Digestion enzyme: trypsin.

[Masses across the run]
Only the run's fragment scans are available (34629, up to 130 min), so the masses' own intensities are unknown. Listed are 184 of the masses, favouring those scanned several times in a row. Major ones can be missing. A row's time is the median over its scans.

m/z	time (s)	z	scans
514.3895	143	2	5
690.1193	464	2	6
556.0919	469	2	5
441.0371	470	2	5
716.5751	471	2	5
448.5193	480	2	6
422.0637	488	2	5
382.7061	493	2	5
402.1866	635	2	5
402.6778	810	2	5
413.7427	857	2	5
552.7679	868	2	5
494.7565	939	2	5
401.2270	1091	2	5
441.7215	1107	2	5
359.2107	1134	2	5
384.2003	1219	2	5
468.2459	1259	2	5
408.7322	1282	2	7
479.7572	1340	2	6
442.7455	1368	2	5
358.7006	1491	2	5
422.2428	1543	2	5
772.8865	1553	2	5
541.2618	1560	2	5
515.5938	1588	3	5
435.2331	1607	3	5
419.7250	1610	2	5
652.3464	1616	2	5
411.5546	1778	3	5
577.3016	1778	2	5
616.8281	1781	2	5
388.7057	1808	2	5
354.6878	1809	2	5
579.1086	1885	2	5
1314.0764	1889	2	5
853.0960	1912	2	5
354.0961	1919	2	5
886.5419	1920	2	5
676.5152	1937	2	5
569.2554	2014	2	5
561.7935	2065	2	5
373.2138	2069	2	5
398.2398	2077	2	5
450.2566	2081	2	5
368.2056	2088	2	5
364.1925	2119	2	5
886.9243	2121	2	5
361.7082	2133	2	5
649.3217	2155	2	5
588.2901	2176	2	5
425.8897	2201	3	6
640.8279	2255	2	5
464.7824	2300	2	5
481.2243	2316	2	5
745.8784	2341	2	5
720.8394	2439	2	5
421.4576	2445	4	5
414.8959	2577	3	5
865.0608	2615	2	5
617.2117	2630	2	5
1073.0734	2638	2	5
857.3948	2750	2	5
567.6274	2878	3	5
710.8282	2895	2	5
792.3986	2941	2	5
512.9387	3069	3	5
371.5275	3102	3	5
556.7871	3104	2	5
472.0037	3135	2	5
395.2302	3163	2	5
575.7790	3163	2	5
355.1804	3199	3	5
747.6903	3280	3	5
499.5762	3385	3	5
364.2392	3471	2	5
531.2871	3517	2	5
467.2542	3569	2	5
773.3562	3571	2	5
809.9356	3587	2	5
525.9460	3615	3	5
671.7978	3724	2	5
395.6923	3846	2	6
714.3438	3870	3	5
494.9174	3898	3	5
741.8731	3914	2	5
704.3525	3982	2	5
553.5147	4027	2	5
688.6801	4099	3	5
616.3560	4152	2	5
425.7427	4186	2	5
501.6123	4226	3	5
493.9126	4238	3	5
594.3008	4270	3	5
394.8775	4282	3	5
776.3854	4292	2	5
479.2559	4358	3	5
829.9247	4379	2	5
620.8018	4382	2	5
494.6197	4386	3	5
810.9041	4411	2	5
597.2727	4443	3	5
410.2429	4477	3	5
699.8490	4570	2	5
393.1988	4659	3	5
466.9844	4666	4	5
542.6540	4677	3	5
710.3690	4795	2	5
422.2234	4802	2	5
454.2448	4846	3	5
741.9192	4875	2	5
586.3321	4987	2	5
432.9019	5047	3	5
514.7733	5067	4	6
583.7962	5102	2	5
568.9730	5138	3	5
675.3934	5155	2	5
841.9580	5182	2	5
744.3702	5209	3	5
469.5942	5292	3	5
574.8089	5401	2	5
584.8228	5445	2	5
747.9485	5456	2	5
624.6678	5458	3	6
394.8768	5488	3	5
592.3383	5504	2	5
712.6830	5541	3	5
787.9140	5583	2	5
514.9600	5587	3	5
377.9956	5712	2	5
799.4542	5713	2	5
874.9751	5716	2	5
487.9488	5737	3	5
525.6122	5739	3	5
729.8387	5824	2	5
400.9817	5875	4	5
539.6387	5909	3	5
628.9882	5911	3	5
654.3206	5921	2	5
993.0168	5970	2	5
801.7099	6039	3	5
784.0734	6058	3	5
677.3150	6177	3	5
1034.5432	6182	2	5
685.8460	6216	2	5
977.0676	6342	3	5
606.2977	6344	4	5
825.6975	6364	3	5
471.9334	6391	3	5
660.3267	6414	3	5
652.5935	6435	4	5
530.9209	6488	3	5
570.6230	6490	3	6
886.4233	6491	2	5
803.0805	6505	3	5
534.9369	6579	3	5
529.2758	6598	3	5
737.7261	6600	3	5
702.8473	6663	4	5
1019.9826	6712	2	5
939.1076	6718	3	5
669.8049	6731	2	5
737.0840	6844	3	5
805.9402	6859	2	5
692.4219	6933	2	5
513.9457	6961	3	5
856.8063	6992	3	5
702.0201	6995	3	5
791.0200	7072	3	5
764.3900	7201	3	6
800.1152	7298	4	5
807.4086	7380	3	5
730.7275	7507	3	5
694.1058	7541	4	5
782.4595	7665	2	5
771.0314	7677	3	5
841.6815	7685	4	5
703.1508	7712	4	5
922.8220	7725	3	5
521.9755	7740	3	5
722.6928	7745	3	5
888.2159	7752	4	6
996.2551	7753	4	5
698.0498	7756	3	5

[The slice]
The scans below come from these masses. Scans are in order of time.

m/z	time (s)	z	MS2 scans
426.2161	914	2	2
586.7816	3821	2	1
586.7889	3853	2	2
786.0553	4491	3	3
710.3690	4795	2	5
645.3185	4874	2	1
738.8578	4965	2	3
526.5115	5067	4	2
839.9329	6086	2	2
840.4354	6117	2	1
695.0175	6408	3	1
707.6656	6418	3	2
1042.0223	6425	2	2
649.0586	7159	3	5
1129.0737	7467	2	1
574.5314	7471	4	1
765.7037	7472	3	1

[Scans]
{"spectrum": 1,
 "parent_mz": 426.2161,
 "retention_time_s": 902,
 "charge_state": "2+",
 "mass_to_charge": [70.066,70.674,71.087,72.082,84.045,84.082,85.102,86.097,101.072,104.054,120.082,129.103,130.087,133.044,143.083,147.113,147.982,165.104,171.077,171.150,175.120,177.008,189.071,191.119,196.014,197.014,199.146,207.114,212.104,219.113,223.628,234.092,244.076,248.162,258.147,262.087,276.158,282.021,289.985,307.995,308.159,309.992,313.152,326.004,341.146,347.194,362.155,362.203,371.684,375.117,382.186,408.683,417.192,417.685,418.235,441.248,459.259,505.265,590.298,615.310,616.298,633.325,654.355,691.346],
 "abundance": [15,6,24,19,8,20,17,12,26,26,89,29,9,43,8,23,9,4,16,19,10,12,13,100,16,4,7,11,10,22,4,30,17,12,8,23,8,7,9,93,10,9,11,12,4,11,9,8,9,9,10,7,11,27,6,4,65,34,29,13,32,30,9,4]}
Peak labels: [(147.113, "y1 +K"), (276.158, "y2 +E"), (347.194, "y3 +A"), (418.235, "y4 +A"), (505.265, "y5 +S"), (633.325, "y6 +Q"), (219.113, "b2 +AF"), (129.103, "y1-H2O"), (130.087, "y1-NH3"), (258.147, "y2-H2O"), (615.310, "y6-H2O"), (616.298, "y6-NH3"), (308.159, "y6-H2O(2+)"), (382.186, "y7-NH3(2+)"), (191.119, "a2"), (84.045, "imm E-H2O"), (84.082, "imm K-NH3"), (101.072, "imm Q"), (120.082, "imm F")]
Likeliest peptide: AFQSAAEK
ID confidence: 99%
Probably mixed in: C[Carbamidomethyl]TMPNTK/2 at m/z 426.19, with y2 248.162, b2 262.087, y3 362.203, y4 459.259, y5 590.298, y6 691.346

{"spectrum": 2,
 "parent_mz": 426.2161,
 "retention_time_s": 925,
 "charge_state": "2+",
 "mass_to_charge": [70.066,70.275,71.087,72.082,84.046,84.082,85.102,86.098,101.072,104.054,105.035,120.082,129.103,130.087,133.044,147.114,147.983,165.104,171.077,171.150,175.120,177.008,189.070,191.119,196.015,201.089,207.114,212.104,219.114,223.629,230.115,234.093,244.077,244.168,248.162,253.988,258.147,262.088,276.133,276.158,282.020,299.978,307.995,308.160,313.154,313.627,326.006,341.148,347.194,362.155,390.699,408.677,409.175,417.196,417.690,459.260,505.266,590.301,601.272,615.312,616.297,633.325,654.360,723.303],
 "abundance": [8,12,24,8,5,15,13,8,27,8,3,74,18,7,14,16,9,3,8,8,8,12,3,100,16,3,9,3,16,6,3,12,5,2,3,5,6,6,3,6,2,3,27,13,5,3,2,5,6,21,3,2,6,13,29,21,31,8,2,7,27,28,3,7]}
The same precursor as scan 1 and at about the same time. Recurring here: scan 1's b2, y1, y2, y3, y5 and y6.
Peak labels: [(147.114, "y1 +K"), (276.158, "y2 +E"), (347.194, "y3 +A"), (505.266, "y5 +SA"), (633.325, "y6 +Q"), (390.699, "y7(2+) +F"), (219.114, "b2 +AF"), (129.103, "y1-H2O"), (130.087, "y1-NH3"), (258.147, "y2-H2O"), (615.312, "y6-H2O"), (616.297, "y6-NH3"), (308.160, "y6-H2O(2+)"), (191.119, "a2"), (201.089, "AE internal"), (212.104, "SAA-H2O internal"), (230.115, "SAA internal"), (84.046, "imm E-H2O"), (84.082, "imm K-NH3"), (101.072, "imm Q"), (120.082, "imm F")]
Likeliest peptide: AFQSAAEK
ID confidence: 99%

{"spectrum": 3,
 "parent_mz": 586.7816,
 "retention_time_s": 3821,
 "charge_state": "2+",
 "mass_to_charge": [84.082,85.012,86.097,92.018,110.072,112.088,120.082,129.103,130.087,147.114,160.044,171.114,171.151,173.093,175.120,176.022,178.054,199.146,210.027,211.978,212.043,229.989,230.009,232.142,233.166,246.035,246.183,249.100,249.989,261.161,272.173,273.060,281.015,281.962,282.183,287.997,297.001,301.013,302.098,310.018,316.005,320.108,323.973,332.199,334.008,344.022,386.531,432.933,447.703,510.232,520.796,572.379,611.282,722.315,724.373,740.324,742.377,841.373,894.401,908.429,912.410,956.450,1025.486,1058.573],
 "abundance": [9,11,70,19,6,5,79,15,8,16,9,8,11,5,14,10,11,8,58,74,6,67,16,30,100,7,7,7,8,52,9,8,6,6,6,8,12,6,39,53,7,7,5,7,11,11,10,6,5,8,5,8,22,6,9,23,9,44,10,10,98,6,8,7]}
Peak labels: [(175.120, "y1 +R"), (232.142, "y2 +G"), (510.232, "y4 +YD"), (611.282, "y5 +T"), (740.324, "y6 +E"), (841.373, "y7 +T"), (912.410, "y8 +A"), (1025.486, "y9 +L"), (261.161, "b2 +FL"), (332.199, "b3 +A"), (722.315, "y6-H2O"), (894.401, "y8-H2O"), (447.703, "y8-H2O(2+)"), (233.166, "a2"), (173.093, "AT internal"), (86.097, "imm L/I"), (112.088, "imm R-NH3"), (120.082, "imm F")]
Likeliest peptide: FLATETYDGR
ID confidence: 99%

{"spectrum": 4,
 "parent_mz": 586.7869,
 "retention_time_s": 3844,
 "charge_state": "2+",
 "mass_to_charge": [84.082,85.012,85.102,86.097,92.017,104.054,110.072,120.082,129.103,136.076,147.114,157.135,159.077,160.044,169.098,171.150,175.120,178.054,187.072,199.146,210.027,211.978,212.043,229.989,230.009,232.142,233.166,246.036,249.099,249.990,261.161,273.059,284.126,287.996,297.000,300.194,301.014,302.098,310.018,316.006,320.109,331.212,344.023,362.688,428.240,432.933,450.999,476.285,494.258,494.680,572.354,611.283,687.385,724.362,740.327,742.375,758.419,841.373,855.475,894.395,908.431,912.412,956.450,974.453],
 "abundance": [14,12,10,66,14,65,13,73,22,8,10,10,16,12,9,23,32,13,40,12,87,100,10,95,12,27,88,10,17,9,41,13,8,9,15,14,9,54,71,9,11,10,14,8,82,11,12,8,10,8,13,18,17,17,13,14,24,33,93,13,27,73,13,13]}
The same precursor as scan 3 and at about the same time. Shared peaks include that scan's b2, y1, y2, y5, y6, y7 and y8.
Peak labels: [(175.120, "y1 +R"), (232.142, "y2 +G"), (611.283, "y5 +TYD"), (740.327, "y6 +E"), (841.373, "y7 +T"), (912.412, "y8 +A"), (261.161, "b2 +FL"), (894.395, "y8-H2O"), (233.166, "a2"), (86.097, "imm L/I"), (120.082, "imm F"), (136.076, "imm Y")]
Likeliest peptide: FLATETYDGR
ID confidence: 90%
Probably mixed in: GEMPADQLGVR/2 at m/z 586.79, with b2 187.072, y3 331.212, y5 572.354, y6 687.385, y7 758.419, y8 855.475

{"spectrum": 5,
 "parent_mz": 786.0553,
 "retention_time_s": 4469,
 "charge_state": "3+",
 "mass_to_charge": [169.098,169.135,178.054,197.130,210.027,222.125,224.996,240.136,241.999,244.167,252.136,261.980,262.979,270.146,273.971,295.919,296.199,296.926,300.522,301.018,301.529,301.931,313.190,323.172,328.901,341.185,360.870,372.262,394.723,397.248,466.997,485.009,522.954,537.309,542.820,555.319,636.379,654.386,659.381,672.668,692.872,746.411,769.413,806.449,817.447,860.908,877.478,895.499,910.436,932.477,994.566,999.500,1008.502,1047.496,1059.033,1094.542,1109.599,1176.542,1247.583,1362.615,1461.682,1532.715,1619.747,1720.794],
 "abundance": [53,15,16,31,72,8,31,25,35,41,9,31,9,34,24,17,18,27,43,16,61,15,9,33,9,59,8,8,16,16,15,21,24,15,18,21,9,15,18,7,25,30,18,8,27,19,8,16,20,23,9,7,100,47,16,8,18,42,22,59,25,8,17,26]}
Peak labels: [(244.167, "y2 +PK"), (372.262, "y3 +K"), (659.381, "y6 +SEA"), (746.411, "y7 +S"), (817.447, "y8 +A"), (932.477, "y9 +D"), (1047.496, "y10 +D"), (1176.542, "y11 +E"), (1247.583, "y12 +A"), (1362.615, "y13 +D"), (1461.682, "y14 +V"), (1532.715, "y15 +A"), (1619.747, "y16 +S"), (1720.794, "y17 +T"), (860.908, "y17(2+)"), (910.436, "y18(2+) +V"), (1008.502, "y20(2+) +PV"), (1059.033, "y21(2+) +T"), (1094.542, "y22(2+) +A"), (169.098, "b2 +AP"), (240.136, "b3 +A"), (341.185, "b4 +T"), (537.309, "b6 +PV"), (636.379, "b7 +V"), (895.499, "b10 +TSA"), (994.566, "b11 +V"), (1109.599, "b12 +D"), (555.319, "y5-NH3"), (999.500, "y20-H2O(2+)"), (222.125, "b3-H2O"), (323.172, "b4-H2O"), (806.449, "b9-H2O"), (877.478, "b10-H2O"), (313.190, "a4"), (169.135, "PV-CO internal"), (197.130, "PV internal"), (252.136, "PAT-H2O internal"), (270.146, "PAT internal"), (296.199, "PVV internal"), (397.248, "TPVV internal")]
Likeliest peptide: APATPVVTSAVDAEDDASSEAKPK
ID confidence: 99%

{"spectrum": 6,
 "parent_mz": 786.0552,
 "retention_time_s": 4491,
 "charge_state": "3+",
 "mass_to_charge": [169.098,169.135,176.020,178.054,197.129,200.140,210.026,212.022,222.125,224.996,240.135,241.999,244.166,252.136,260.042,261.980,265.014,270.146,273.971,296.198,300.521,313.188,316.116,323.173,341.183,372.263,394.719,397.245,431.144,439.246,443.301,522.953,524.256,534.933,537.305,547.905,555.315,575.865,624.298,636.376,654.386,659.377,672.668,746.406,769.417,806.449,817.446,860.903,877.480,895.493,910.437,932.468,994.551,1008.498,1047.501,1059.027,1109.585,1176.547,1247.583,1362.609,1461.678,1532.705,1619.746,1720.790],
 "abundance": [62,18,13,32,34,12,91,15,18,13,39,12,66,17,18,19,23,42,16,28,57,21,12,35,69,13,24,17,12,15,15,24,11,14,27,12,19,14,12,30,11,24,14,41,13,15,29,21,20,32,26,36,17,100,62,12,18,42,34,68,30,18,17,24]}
Same precursor as scan 5 and at about the same time. Shared peaks include that scan's y14, y15, y16, y17, y17(2+), y18(2+), y20(2+) and y21(2+).
Peak labels: [(244.166, "y2 +PK"), (372.263, "y3 +K"), (443.301, "y4 +A"), (659.377, "y6 +SE"), (746.406, "y7 +S"), (817.446, "y8 +A"), (932.468, "y9 +D"), (1047.501, "y10 +D"), (524.256, "y10(2+)"), (1176.547, "y11 +E"), (1247.583, "y12 +A"), (624.298, "y12(2+)"), (1362.609, "y13 +D"), (1461.678, "y14 +V"), (1532.705, "y15 +A"), (1619.746, "y16 +S"), (1720.790, "y17 +T"), (860.903, "y17(2+)"), (910.437, "y18(2+) +V"), (1008.498, "y20(2+) +PV"), (1059.027, "y21(2+) +T"), (169.098, "b2 +AP"), (240.135, "b3 +A"), (341.183, "b4 +T"), (537.305, "b6 +PV"), (636.376, "b7 +V"), (895.493, "b10 +TSA"), (1109.585, "b12 +VD"), (555.315, "y5-NH3"), (222.125, "b3-H2O"), (323.173, "b4-H2O"), (806.449, "b9-H2O"), (877.480, "b10-H2O"), (313.188, "a4"), (169.135, "PV-CO internal"), (197.129, "PV internal"), (200.140, "AK internal"), (252.136, "PAT-H2O internal"), (270.146, "PAT internal"), (296.198, "PVV internal"), (316.116, "DAE internal"), (397.245, "TPVV internal"), (431.144, "DAED internal")]
Likeliest peptide: APATPVVTSAVDAEDDASSEAKPK
ID confidence: 99%

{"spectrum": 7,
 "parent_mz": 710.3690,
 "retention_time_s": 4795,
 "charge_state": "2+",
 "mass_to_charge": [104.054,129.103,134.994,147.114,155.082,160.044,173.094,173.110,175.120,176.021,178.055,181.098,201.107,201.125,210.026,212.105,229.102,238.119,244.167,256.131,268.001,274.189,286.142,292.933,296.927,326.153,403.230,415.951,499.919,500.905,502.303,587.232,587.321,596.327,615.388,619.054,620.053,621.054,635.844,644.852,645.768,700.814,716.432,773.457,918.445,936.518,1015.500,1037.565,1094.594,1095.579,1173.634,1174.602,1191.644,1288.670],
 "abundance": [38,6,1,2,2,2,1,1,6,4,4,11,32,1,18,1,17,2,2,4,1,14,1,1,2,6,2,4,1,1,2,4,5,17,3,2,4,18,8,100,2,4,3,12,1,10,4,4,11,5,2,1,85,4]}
Peak labels: [(175.120, "y1 +R"), (274.189, "y2 +V"), (403.230, "y3 +E"), (502.303, "y4 +V"), (615.388, "y5 +I"), (716.432, "y6 +T"), (773.457, "y7 +G"), (936.518, "y8 +Y"), (1037.565, "y9 +T"), (1094.594, "y10 +G"), (1191.644, "y11 +P"), (596.327, "y11(2+)"), (644.852, "y12(2+) +P"), (229.102, "b2 +MP"), (326.153, "b3 +P"), (918.445, "b9"), (1173.634, "y11-H2O"), (1174.602, "y11-NH3"), (587.321, "y11-H2O(2+)"), (635.844, "y12-H2O(2+)"), (201.107, "a2"), (155.082, "PG internal"), (238.119, "PGT-H2O internal"), (256.131, "PGT internal"), (104.054, "imm M")]
Likeliest peptide: MPPGTYGTIVEVR
ID confidence: 99%

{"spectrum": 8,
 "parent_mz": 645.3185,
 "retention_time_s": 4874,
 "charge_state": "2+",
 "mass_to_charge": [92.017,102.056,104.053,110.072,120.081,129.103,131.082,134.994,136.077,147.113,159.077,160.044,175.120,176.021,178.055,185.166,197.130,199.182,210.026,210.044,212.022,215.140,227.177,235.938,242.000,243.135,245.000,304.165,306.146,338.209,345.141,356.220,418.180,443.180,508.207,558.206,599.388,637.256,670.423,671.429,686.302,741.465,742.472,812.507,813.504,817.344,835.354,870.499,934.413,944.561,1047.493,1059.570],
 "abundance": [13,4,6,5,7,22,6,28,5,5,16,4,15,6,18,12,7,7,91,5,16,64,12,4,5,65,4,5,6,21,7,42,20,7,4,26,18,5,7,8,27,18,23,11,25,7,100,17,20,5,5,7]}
Peak labels: [(508.207, "y4"), (637.256, "y5 +E"), (835.354, "y7 +PT"), (418.180, "y7(2+)"), (934.413, "y8 +V"), (1047.493, "y9 +L"), (243.135, "b2 +EI"), (356.220, "b3 +L"), (817.344, "y7-H2O"), (338.209, "b3-H2O"), (102.056, "a1"), (215.140, "a2"), (197.130, "VP internal"), (199.182, "IL-CO internal"), (227.177, "IL internal"), (443.180, "PTED internal"), (558.206, "PTEDD internal"), (686.302, "PTEDDK internal"), (104.053, "imm M")]
Likeliest peptide: EILVPTEDDKM
ID confidence: 99%
Probably mixed in: SAADMAAAPLTIR/2 at m/z 644.34, with b2 159.077, y1 175.120, b4 345.141, y5 599.388, y6 670.423, y7 741.465, y8 812.507

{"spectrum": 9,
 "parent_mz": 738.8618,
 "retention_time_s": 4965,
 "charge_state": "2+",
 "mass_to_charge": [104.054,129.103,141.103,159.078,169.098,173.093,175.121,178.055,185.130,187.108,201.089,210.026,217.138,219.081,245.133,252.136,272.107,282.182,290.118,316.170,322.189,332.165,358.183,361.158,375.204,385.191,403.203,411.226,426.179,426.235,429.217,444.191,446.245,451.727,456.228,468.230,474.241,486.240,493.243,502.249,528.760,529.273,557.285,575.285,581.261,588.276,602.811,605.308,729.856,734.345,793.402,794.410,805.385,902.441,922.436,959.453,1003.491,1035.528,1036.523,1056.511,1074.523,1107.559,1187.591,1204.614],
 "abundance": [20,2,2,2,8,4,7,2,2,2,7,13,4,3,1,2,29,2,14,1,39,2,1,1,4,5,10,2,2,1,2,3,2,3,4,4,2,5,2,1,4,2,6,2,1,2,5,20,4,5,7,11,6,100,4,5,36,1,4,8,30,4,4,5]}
Peak labels: [(175.121, "y1 +R"), (322.189, "y2 +F"), (605.308, "y5 +PAD"), (734.345, "y6 +E"), (805.385, "y7 +A"), (902.441, "y8 +P"), (451.727, "y8(2+)"), (1003.491, "y9 +T"), (502.249, "y9(2+)"), (1074.523, "y10 +A"), (1187.591, "y11 +L"), (159.078, "b2 +AS"), (290.118, "b3 +M"), (403.203, "b4 +L"), (474.241, "b5 +A"), (575.285, "b6 +T"), (588.276, "y5-NH3"), (493.243, "y9-H2O(2+)"), (1056.511, "y10-H2O"), (528.760, "y10-H2O(2+)"), (272.107, "b3-H2O"), (385.191, "b4-H2O"), (456.228, "b5-H2O"), (557.285, "b6-H2O"), (446.245, "a5"), (729.856, "parent-H2O(2+)"), (141.103, "PA-CO internal"), (169.098, "PA internal"), (173.093, "AT internal"), (185.130, "LA internal"), (201.089, "AE internal"), (217.138, "ML-CO internal"), (219.081, "SM internal"), (245.133, "ML internal"), (316.170, "MLA internal"), (332.165, "SML internal"), (581.261, "PAEPAD internal"), (104.054, "imm M")]
Likeliest peptide: ASMLATPAEPADFR
ID confidence: 99%

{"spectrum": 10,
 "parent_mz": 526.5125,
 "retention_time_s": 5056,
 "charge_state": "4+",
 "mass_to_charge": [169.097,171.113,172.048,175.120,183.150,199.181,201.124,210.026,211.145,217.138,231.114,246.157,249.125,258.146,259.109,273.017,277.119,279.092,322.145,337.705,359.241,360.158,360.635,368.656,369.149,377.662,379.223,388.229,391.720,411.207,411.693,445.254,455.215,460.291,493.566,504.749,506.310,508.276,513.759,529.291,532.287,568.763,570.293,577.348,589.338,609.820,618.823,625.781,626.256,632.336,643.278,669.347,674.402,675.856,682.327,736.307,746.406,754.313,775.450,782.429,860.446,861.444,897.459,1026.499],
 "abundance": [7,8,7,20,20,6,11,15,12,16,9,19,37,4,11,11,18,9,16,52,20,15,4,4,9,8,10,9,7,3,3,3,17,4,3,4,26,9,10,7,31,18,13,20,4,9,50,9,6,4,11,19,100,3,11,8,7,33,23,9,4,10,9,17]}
Peak labels: [(175.120, "y1 +R"), (246.157, "y2 +A"), (445.254, "y5 +AAG"), (532.287, "y6 +S"), (669.347, "y7 +H"), (782.429, "y8 +L"), (391.720, "y8(2+)"), (897.459, "y9 +D"), (1026.499, "y10 +E"), (513.759, "y10(2+)"), (570.293, "y11(2+) +L"), (618.823, "y12(2+) +P"), (626.256, "b6"), (754.313, "b7 +Q"), (377.662, "b7(2+)"), (504.749, "y10-H2O(2+)"), (609.820, "y12-H2O(2+)"), (736.307, "b7-H2O"), (368.656, "b7-H2O(2+)"), (369.149, "b7-NH3(2+)"), (455.215, "PLED internal")]
Likeliest peptide: TGDHTNQLPLEDLHSAAGAR
ID confidence: 99%

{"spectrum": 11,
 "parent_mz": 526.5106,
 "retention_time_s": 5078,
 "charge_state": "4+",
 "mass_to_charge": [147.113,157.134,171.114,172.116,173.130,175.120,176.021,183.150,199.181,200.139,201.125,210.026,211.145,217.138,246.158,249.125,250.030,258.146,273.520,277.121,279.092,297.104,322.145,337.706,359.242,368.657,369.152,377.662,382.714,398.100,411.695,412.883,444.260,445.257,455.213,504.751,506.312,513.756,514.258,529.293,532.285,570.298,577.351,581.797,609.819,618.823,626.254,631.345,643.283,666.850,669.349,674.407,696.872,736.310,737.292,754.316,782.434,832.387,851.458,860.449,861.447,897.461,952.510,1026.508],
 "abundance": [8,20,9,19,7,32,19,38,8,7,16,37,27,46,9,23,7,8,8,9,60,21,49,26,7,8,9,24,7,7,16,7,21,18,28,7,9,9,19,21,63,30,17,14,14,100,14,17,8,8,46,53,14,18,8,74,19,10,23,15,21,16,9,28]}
Same precursor as scan 10 and at about the same time. The peaks in common include scan 10's y6, y7, y8, y9, y10, y10(2+), y11(2+) and y12(2+).
Peak labels: [(175.120, "y1 +R"), (246.158, "y2 +A"), (445.257, "y5 +AAG"), (532.285, "y6 +S"), (669.349, "y7 +H"), (782.434, "y8 +L"), (897.461, "y9 +D"), (1026.508, "y10 +E"), (513.756, "y10(2+)"), (570.298, "y11(2+) +L"), (618.823, "y12(2+) +P"), (412.883, "y12(3+)"), (626.254, "b6"), (754.316, "b7 +Q"), (377.662, "b7(2+)"), (382.714, "y8-H2O(2+)"), (504.751, "y10-H2O(2+)"), (609.819, "y12-H2O(2+)"), (666.850, "y13-NH3(2+)"), (736.310, "b7-H2O"), (737.292, "b7-NH3"), (368.657, "b7-H2O(2+)"), (369.152, "b7-NH3(2+)"), (183.150, "LP-CO internal"), (211.145, "LP internal"), (455.213, "PLED internal")]
Likeliest peptide: TGDHTNQLPLEDLHSAAGAR
ID confidence: 99%

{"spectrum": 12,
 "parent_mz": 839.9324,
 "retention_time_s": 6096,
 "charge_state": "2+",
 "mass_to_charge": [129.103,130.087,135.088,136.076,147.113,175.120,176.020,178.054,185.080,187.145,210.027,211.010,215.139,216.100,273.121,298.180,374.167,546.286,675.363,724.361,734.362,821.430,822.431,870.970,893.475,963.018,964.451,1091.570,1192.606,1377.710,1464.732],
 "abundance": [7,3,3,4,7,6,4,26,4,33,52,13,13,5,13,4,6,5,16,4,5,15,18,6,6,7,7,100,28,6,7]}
Peak labels: [(175.120, "y1 +R"), (675.363, "y5"), (822.431, "y6 +F"), (893.475, "y7 +A"), (1091.570, "y9 +PT"), (546.286, "y9(2+)"), (1192.606, "y10 +T"), (1377.710, "y12 +GQ"), (1464.732, "y13 +S"), (215.139, "b2 +TL"), (724.361, "y13-NH3(2+)"), (187.145, "a2"), (273.121, "SGQ internal"), (374.167, "SGQT internal")]
Likeliest peptide: TLSGQTPTAFWNSIR
ID confidence: 99%

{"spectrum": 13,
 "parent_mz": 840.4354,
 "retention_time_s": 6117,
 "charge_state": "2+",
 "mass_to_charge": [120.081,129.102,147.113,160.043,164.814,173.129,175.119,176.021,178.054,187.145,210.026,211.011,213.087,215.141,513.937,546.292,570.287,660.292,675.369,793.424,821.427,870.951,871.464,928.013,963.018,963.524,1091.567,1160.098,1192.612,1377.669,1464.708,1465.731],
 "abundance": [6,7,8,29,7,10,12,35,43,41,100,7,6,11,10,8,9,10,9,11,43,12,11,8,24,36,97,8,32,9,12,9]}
Peak labels: [(175.119, "y1 +R"), (675.369, "y5"), (1091.567, "y9"), (546.292, "y9(2+)"), (1192.612, "y10 +T"), (1377.669, "y12 +GQ"), (1464.708, "y13 +S"), (215.141, "b2 +TL"), (570.287, "b6-H2O"), (187.145, "a2"), (120.081, "imm F")]
Likeliest peptide: TLSGQTPTAFWNSIR via the M+1 peak
ID confidence: 80%

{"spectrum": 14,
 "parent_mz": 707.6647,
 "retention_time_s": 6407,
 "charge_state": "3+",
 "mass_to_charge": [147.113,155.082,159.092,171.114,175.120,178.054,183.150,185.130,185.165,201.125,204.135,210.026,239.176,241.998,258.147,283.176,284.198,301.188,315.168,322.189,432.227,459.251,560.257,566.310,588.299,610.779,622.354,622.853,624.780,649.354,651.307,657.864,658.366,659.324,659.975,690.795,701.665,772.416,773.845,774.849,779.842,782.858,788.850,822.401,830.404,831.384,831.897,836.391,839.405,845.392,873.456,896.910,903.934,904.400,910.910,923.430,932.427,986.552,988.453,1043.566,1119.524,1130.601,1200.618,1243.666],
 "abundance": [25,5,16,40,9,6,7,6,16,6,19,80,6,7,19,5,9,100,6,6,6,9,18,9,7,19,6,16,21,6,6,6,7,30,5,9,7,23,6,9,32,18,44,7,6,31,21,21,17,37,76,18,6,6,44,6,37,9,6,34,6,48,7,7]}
Peak labels: [(147.113, "y1 +K"), (204.135, "y2 +G"), (301.188, "y3 +P"), (432.227, "y4 +M"), (873.456, "y9"), (690.795, "y13(2+)"), (782.858, "y15(2+) +AL"), (839.405, "y16(2+) +L"), (903.934, "y17(2+) +E"), (932.427, "y18(2+) +G"), (258.147, "b3 +SGL"), (315.168, "b4 +G"), (283.176, "y3-H2O"), (773.845, "y15-H2O(2+)"), (830.404, "y16-H2O(2+)"), (923.430, "y18-H2O(2+)"), (701.665, "parent-H2O(3+)")]
Likeliest peptide: SGLGELALPENEPGSSIMPGK with a calcium ion in place of two protons (+37.947 Da) (unlocalised)
ID confidence: 90%

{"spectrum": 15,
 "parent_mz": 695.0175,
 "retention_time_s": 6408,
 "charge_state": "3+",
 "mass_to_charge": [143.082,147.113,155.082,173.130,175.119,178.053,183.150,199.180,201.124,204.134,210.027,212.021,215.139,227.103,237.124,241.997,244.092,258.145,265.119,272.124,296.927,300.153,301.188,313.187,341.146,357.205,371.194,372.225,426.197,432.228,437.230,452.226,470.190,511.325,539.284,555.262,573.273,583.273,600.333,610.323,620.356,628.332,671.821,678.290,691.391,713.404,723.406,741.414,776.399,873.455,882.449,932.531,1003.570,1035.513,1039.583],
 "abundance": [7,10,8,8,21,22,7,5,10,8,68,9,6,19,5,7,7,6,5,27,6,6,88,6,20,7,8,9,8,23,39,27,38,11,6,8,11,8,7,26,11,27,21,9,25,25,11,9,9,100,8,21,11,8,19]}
Relative to scan 14, the neutral mass is about 37.94 Da lighter. Recurring here: scan 14's b3, y1, y2, y3, y4 and y9. Shifted by that mass, divided by the ion's charge: that scan's y13(2+) to 671.821.
Peak labels: [(147.113, "y1 +K"), (204.134, "y2 +G"), (301.188, "y3 +P"), (432.228, "y4 +M"), (776.399, "y8"), (873.455, "y9 +P"), (437.230, "y9(2+)"), (671.821, "y13(2+)"), (258.145, "b3 +SGL"), (628.332, "b7"), (741.414, "b8 +L"), (426.197, "b5-H2O"), (539.284, "b6-H2O"), (610.323, "b7-H2O"), (723.406, "b8-H2O"), (600.333, "a7"), (155.082, "PG internal"), (173.130, "SI-CO internal"), (201.124, "SI internal"), (227.103, "PE internal"), (244.092, "EN internal"), (341.146, "PEN internal"), (371.194, "GELA internal"), (470.190, "PENE internal"), (573.273, "PGSSIM internal")]
Likeliest peptide: SGLGELALPENEPGSSIMPGK
ID confidence: 90%

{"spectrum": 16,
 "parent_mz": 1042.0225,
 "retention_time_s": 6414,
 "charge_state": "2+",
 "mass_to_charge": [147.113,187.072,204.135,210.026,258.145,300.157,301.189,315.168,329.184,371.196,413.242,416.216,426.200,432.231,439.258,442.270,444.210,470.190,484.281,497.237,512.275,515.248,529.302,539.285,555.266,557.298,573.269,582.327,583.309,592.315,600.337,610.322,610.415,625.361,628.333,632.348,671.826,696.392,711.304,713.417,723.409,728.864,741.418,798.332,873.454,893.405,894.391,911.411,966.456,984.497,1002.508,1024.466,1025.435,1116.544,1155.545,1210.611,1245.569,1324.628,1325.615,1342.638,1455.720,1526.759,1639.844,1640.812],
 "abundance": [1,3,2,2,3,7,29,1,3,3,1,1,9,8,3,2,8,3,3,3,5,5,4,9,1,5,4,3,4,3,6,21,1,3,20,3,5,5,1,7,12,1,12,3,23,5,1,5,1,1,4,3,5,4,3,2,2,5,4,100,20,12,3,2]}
Same neutral mass as scan 15, at another charge and at about the same time. Recurring here: that scan's b7, b8, y1, y2, y3, y4, y9 and y13(2+).
Peak labels: [(147.113, "y1 +K"), (204.135, "y2 +G"), (301.189, "y3 +P"), (432.231, "y4 +M"), (632.348, "y6 +SI"), (873.454, "y9 +PGS"), (1002.508, "y10 +E"), (1116.544, "y11 +N"), (1245.569, "y12 +E"), (1342.638, "y13 +P"), (671.826, "y13(2+)"), (1455.720, "y14 +L"), (1526.759, "y15 +A"), (1639.844, "y16 +L"), (258.145, "b3 +SGL"), (315.168, "b4 +G"), (444.210, "b5 +E"), (557.298, "b6 +L"), (628.333, "b7 +A"), (741.418, "b8 +L"), (1210.611, "b12"), (984.497, "y10-H2O"), (1324.628, "y13-H2O"), (1325.615, "y13-NH3"), (426.200, "b5-H2O"), (539.285, "b6-H2O"), (610.322, "b7-H2O"), (723.409, "b8-H2O"), (416.216, "a5"), (529.302, "a6"), (600.337, "a7"), (187.072, "GE internal"), (300.157, "LGE internal"), (371.196, "GELA internal"), (413.242, "LGEL internal"), (470.190, "PENE internal"), (573.269, "PGSSIM internal")]
Likeliest peptide: SGLGELALPENEPGSSIMPGK
ID confidence: 99%

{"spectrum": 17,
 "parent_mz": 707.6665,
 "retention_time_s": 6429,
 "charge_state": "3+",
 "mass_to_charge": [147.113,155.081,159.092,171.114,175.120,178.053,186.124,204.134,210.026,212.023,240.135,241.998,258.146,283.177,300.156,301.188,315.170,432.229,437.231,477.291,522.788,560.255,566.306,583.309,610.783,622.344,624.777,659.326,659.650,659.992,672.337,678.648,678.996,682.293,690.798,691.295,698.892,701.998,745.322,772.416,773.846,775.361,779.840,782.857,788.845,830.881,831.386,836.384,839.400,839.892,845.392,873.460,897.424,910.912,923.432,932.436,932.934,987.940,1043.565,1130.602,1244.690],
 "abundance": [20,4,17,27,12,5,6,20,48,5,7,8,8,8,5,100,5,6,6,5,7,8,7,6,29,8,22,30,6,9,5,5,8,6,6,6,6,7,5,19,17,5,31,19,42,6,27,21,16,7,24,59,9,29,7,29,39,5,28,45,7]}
Same precursor as scan 14 and at about the same time. Recurring here: scan 14's y2, y3, y4, y9, y13(2+), y15(2+), y16(2+) and y18(2+).
Peak labels: [(147.113, "y1 +K"), (204.134, "y2 +G"), (301.188, "y3 +P"), (432.229, "y4 +M"), (873.460, "y9"), (437.231, "y9(2+)"), (690.798, "y13(2+)"), (782.857, "y15(2+) +AL"), (839.400, "y16(2+) +L"), (932.436, "y18(2+) +GE"), (659.650, "y19(3+) +L"), (258.146, "b3 +SGL"), (315.170, "b4 +G"), (186.124, "y2-H2O"), (283.177, "y3-H2O"), (773.846, "y15-H2O(2+)"), (830.881, "y16-NH3(2+)"), (923.432, "y18-H2O(2+)"), (240.135, "b3-H2O"), (701.998, "parent-NH3(3+)"), (300.156, "LGE internal"), (691.295, "y13(2+) isotope"), (932.934, "y18(2+) isotope")]
Likeliest peptide: SGLGELALPENEPGSSIMPGK with a calcium ion in place of two protons (+37.947 Da) (unlocalised)
ID confidence: 90%

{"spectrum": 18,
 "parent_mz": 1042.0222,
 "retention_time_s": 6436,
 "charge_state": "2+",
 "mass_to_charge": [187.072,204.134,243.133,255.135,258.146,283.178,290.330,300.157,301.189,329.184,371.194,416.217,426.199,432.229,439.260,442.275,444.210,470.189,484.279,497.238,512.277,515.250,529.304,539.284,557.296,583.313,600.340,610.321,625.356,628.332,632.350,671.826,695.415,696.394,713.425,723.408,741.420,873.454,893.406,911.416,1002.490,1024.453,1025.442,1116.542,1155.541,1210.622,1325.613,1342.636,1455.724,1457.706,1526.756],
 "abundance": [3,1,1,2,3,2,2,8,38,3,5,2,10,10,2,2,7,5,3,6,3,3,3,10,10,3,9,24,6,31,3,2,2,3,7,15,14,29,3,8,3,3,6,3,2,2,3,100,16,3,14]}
Same precursor as scan 16 and at about the same time. Shared peaks include scan 16's y6, y9, y10, y11, y13, y13(2+), y14 and y15.
Peak labels: [(204.134, "y2 +GK"), (301.189, "y3 +P"), (432.229, "y4 +M"), (632.350, "y6 +SI"), (873.454, "y9 +PGS"), (1002.490, "y10 +E"), (1116.542, "y11 +N"), (1342.636, "y13 +PE"), (671.826, "y13(2+)"), (1455.724, "y14 +L"), (1526.756, "y15 +A"), (258.146, "b3 +SGL"), (444.210, "b5 +GE"), (557.296, "b6 +L"), (628.332, "b7 +A"), (741.420, "b8 +L"), (283.178, "y3-H2O"), (1325.613, "y13-NH3"), (426.199, "b5-H2O"), (539.284, "b6-H2O"), (610.321, "b7-H2O"), (723.408, "b8-H2O"), (416.217, "a5"), (529.304, "a6"), (600.340, "a7"), (713.425, "a8"), (187.072, "GE internal"), (300.157, "LGE internal"), (371.194, "GELA internal"), (470.189, "PENE internal")]
Likeliest peptide: SGLGELALPENEPGSSIMPGK
ID confidence: 99%

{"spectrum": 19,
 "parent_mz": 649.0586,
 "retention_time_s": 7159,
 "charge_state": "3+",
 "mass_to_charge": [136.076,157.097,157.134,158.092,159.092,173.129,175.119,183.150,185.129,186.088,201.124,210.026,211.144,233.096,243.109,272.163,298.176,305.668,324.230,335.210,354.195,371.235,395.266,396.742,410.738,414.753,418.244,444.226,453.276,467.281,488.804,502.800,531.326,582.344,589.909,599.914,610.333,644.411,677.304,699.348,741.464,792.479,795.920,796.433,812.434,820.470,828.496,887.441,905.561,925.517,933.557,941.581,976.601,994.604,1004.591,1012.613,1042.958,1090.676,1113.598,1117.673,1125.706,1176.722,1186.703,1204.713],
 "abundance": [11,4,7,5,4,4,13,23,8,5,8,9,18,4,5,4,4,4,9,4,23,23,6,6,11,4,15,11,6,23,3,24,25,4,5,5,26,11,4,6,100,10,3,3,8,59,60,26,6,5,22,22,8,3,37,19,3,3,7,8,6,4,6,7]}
Peak labels: [(175.119, "y1 +R"), (418.244, "y4 +ATA"), (531.326, "y5 +L"), (644.411, "y6 +I"), (741.464, "y7 +P"), (371.235, "y7(2+)"), (828.496, "y8 +S"), (414.753, "y8(2+)"), (941.581, "y9 +L"), (1012.613, "y10 +A"), (1125.706, "y11 +I"), (610.333, "b5"), (305.668, "b5(2+)"), (354.195, "b6(2+) +P"), (820.470, "b7 +I"), (410.738, "b7(2+)"), (933.557, "b8 +I"), (467.281, "b8(2+)"), (1004.591, "b9 +A"), (502.800, "b9(2+)"), (1117.673, "b10 +L"), (1204.713, "b11 +S"), (158.092, "y1-NH3"), (994.604, "y10-H2O"), (1186.703, "b11-H2O"), (792.479, "a7"), (905.561, "a8"), (976.601, "a9"), (157.134, "IA-CO internal"), (173.129, "LS-CO internal"), (183.150, "PI-CO internal"), (185.129, "IA internal"), (201.124, "LS internal"), (211.144, "PI internal"), (272.163, "ALS internal"), (298.176, "LSP internal"), (324.230, "PII internal"), (395.266, "PIIA internal")]
Likeliest peptide: ERPQVPIIALSPILATAR
ID confidence: 98%

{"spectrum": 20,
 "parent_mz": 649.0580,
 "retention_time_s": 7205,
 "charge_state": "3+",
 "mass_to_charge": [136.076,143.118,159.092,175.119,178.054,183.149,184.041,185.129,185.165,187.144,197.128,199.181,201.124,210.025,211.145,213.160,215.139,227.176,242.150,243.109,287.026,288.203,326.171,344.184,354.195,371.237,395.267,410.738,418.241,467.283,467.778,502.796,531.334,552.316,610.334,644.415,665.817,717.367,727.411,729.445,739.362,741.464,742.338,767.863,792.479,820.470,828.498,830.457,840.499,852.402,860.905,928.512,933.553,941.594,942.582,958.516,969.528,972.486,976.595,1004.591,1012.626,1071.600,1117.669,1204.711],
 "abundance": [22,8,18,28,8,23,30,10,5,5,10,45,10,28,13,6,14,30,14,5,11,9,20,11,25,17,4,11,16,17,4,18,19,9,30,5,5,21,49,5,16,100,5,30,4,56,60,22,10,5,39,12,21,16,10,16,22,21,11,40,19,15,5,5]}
The same precursor as scan 19. Shared peaks include that scan's y4, y5, y6, y7, y7(2+), y8, y9 and y10.
Peak labels: [(175.119, "y1 +R"), (418.241, "y4 +ATA"), (531.334, "y5 +L"), (644.415, "y6 +I"), (741.464, "y7 +P"), (371.237, "y7(2+)"), (828.498, "y8 +S"), (941.594, "y9 +L"), (1012.626, "y10 +A"), (610.334, "b5"), (354.195, "b6(2+) +P"), (820.470, "b7 +I"), (410.738, "b7(2+)"), (933.553, "b8 +I"), (467.283, "b8(2+)"), (1004.591, "b9 +A"), (502.796, "b9(2+)"), (1117.669, "b10 +L"), (1204.711, "b11 +S"), (792.479, "a7"), (976.595, "a9"), (183.149, "PI-CO internal"), (185.129, "IA internal"), (197.128, "VP internal"), (199.181, "II-CO internal"), (201.124, "LS internal"), (211.145, "PI internal"), (227.176, "II internal"), (395.267, "PIIA internal")]
Likeliest peptide: ERPQVPIIALSPILATAR
ID confidence: 99%

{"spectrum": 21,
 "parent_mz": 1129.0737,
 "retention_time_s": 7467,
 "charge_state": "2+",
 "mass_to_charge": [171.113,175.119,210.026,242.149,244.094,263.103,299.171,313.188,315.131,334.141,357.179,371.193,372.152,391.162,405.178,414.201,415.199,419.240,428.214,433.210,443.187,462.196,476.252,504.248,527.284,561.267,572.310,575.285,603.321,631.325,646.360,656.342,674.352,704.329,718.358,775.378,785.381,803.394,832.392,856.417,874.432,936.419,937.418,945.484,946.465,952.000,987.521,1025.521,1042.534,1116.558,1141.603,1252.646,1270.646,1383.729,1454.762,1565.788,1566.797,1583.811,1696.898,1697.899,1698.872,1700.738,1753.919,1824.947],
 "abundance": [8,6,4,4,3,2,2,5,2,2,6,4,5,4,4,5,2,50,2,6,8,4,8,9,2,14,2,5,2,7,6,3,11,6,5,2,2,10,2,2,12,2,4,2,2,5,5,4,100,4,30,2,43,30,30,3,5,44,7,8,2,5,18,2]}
Peak labels: [(175.119, "y1 +R"), (419.240, "y3 +PF"), (631.325, "y5 +PD"), (718.358, "y6 +S"), (832.392, "y7 +N"), (945.484, "y8 +L"), (1042.534, "y9 +P"), (1141.603, "y10 +V"), (1270.646, "y11 +E"), (1383.729, "y12 +I"), (1454.762, "y13 +A"), (1583.811, "y14 +E"), (1696.898, "y15 +I"), (1753.919, "y16 +G"), (1824.947, "y17 +A"), (171.113, "b2 +AV"), (433.210, "b4 +FD"), (504.248, "b5 +A"), (561.267, "b6 +G"), (674.352, "b7 +I"), (803.394, "b8 +E"), (874.432, "b9 +A"), (987.521, "b10 +I"), (1116.558, "b11 +E"), (1025.521, "y9-NH3"), (1252.646, "y11-H2O"), (1565.788, "y14-H2O"), (1566.797, "y14-NH3"), (415.199, "b4-H2O"), (656.342, "b7-H2O"), (785.381, "b8-H2O"), (856.417, "b9-H2O"), (476.252, "a5"), (646.360, "a7"), (242.149, "AGI internal"), (244.094, "DAG internal"), (263.103, "FD internal"), (334.141, "FDA internal"), (357.179, "DAGI internal"), (371.193, "AGIE internal"), (391.162, "FDAG internal"), (1697.899, "y15 isotope")]
Likeliest peptide: AVFDAGIEAIEVPLNSPDPFR
ID confidence: 99%

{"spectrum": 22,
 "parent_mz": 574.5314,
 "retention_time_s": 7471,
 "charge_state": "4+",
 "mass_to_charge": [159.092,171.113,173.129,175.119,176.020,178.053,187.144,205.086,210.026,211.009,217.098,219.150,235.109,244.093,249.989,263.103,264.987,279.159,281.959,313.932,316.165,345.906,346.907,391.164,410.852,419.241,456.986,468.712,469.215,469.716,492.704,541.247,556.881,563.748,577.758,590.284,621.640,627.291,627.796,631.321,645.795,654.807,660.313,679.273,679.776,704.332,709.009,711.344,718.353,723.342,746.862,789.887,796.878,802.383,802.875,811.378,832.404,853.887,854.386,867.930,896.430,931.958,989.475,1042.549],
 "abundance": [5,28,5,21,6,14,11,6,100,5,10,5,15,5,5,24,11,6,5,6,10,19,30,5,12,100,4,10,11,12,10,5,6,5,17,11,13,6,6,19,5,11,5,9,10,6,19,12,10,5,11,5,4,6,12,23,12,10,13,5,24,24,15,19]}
Compared with scan 21, the neutral mass is about 37.96 Da heavier. The peaks in common include scan 21's b2, y1, y3, y5, y6 and y7.
Peak labels: [(175.119, "y1 +R"), (419.241, "y3 +PF"), (631.321, "y5 +PD"), (316.165, "y5(2+)"), (718.353, "y6 +S"), (832.404, "y7 +N"), (654.807, "y11(2+)"), (711.344, "y12(2+) +I"), (746.862, "y13(2+) +A"), (811.378, "y14(2+) +E"), (867.930, "y15(2+) +I"), (896.430, "y16(2+) +G"), (931.958, "y17(2+) +A"), (989.475, "y18(2+) +D"), (171.113, "b2 +AV"), (645.795, "y11-H2O(2+)"), (802.383, "y14-H2O(2+)"), (802.875, "y14-NH3(2+)"), (235.109, "FD-CO internal"), (244.093, "DAG internal"), (263.103, "FD internal"), (391.164, "FDAG internal")]
Likeliest peptide: AVFDAGIEAIEVPLNSPDPFR + a potassium ion in place of a proton (+37.956 Da) (site open)
ID confidence: 90%

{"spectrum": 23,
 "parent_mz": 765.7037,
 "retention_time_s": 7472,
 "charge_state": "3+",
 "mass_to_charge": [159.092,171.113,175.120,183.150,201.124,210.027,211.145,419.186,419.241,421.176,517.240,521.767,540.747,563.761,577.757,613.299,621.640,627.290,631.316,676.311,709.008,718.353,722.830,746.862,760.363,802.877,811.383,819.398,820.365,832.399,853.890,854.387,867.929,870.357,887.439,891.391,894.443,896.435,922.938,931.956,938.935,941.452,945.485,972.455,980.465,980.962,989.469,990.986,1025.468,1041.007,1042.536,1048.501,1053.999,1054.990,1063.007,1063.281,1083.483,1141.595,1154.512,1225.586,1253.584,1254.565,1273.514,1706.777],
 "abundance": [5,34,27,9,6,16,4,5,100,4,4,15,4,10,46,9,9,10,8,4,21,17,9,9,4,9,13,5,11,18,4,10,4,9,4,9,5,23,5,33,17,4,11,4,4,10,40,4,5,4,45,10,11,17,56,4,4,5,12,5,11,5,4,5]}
Against scan 21, this peptide measures about 37.96 Da heavier. Recurring here: that scan's y1, y3, y5, y6, y7, y8, y9 and y10. Moved by the same mass: scan 21's b10 to 1025.468, b11 to 1154.512.
Peak labels: [(175.120, "y1 +R"), (419.241, "y3 +PF"), (631.316, "y5 +PD"), (718.353, "y6 +S"), (832.399, "y7 +N"), (945.485, "y8 +L"), (1042.536, "y9 +P"), (521.767, "y9(2+)"), (1141.595, "y10 +V"), (811.383, "y14(2+)"), (867.929, "y15(2+) +I"), (896.435, "y16(2+) +G"), (931.956, "y17(2+) +A"), (989.469, "y18(2+) +D"), (1063.007, "y19(2+) +F"), (709.008, "y19(3+)"), (171.113, "b2 +AV"), (1025.468, "b10"), (1154.512, "b11 +E"), (1253.584, "b12 +V"), (517.240, "y4-NH3"), (802.877, "y14-NH3(2+)"), (887.439, "y16-H2O(2+)"), (922.938, "y17-H2O(2+)"), (980.465, "y18-H2O(2+)"), (980.962, "y18-NH3(2+)"), (1053.999, "y19-H2O(2+)"), (1225.586, "a12"), (183.150, "PL-CO internal"), (211.145, "PL internal")]
Likeliest peptide: AVFDAGIEAIEVPLNSPDPFR with a calcium ion in place of two protons (+37.947 Da); the site is not settled
ID confidence: 90%

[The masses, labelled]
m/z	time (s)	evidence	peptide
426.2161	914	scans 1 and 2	AFQSAAEK
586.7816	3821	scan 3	FLATETYDGR
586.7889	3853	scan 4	FLATETYDGR
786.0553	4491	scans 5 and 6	APATPVVTSAVDAEDDASSEAKPK
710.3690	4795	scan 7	MPPGTYGTIVEVR
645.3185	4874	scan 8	EILVPTEDDKM
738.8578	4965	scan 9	ASMLATPAEPADFR
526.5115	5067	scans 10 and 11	TGDHTNQLPLEDLHSAAGAR
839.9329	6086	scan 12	TLSGQTPTAFWNSIR
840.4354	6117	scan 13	TLSGQTPTAFWNSIR via the M+1 peak (uncertain)
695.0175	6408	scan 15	SGLGELALPENEPGSSIMPGK
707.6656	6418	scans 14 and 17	SGLGELALPENEPGSSIMPGK plus a calcium ion in place of two protons (+37.947 Da), site not determined
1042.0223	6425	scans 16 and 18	SGLGELALPENEPGSSIMPGK
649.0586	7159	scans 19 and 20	ERPQVPIIALSPILATAR
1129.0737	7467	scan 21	AVFDAGIEAIEVPLNSPDPFR
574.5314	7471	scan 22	AVFDAGIEAIEVPLNSPDPFR + a potassium ion in place of a proton (+37.956 Da) (site open)
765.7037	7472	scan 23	AVFDAGIEAIEVPLNSPDPFR plus a calcium ion in place of two protons (+37.947 Da), site not determined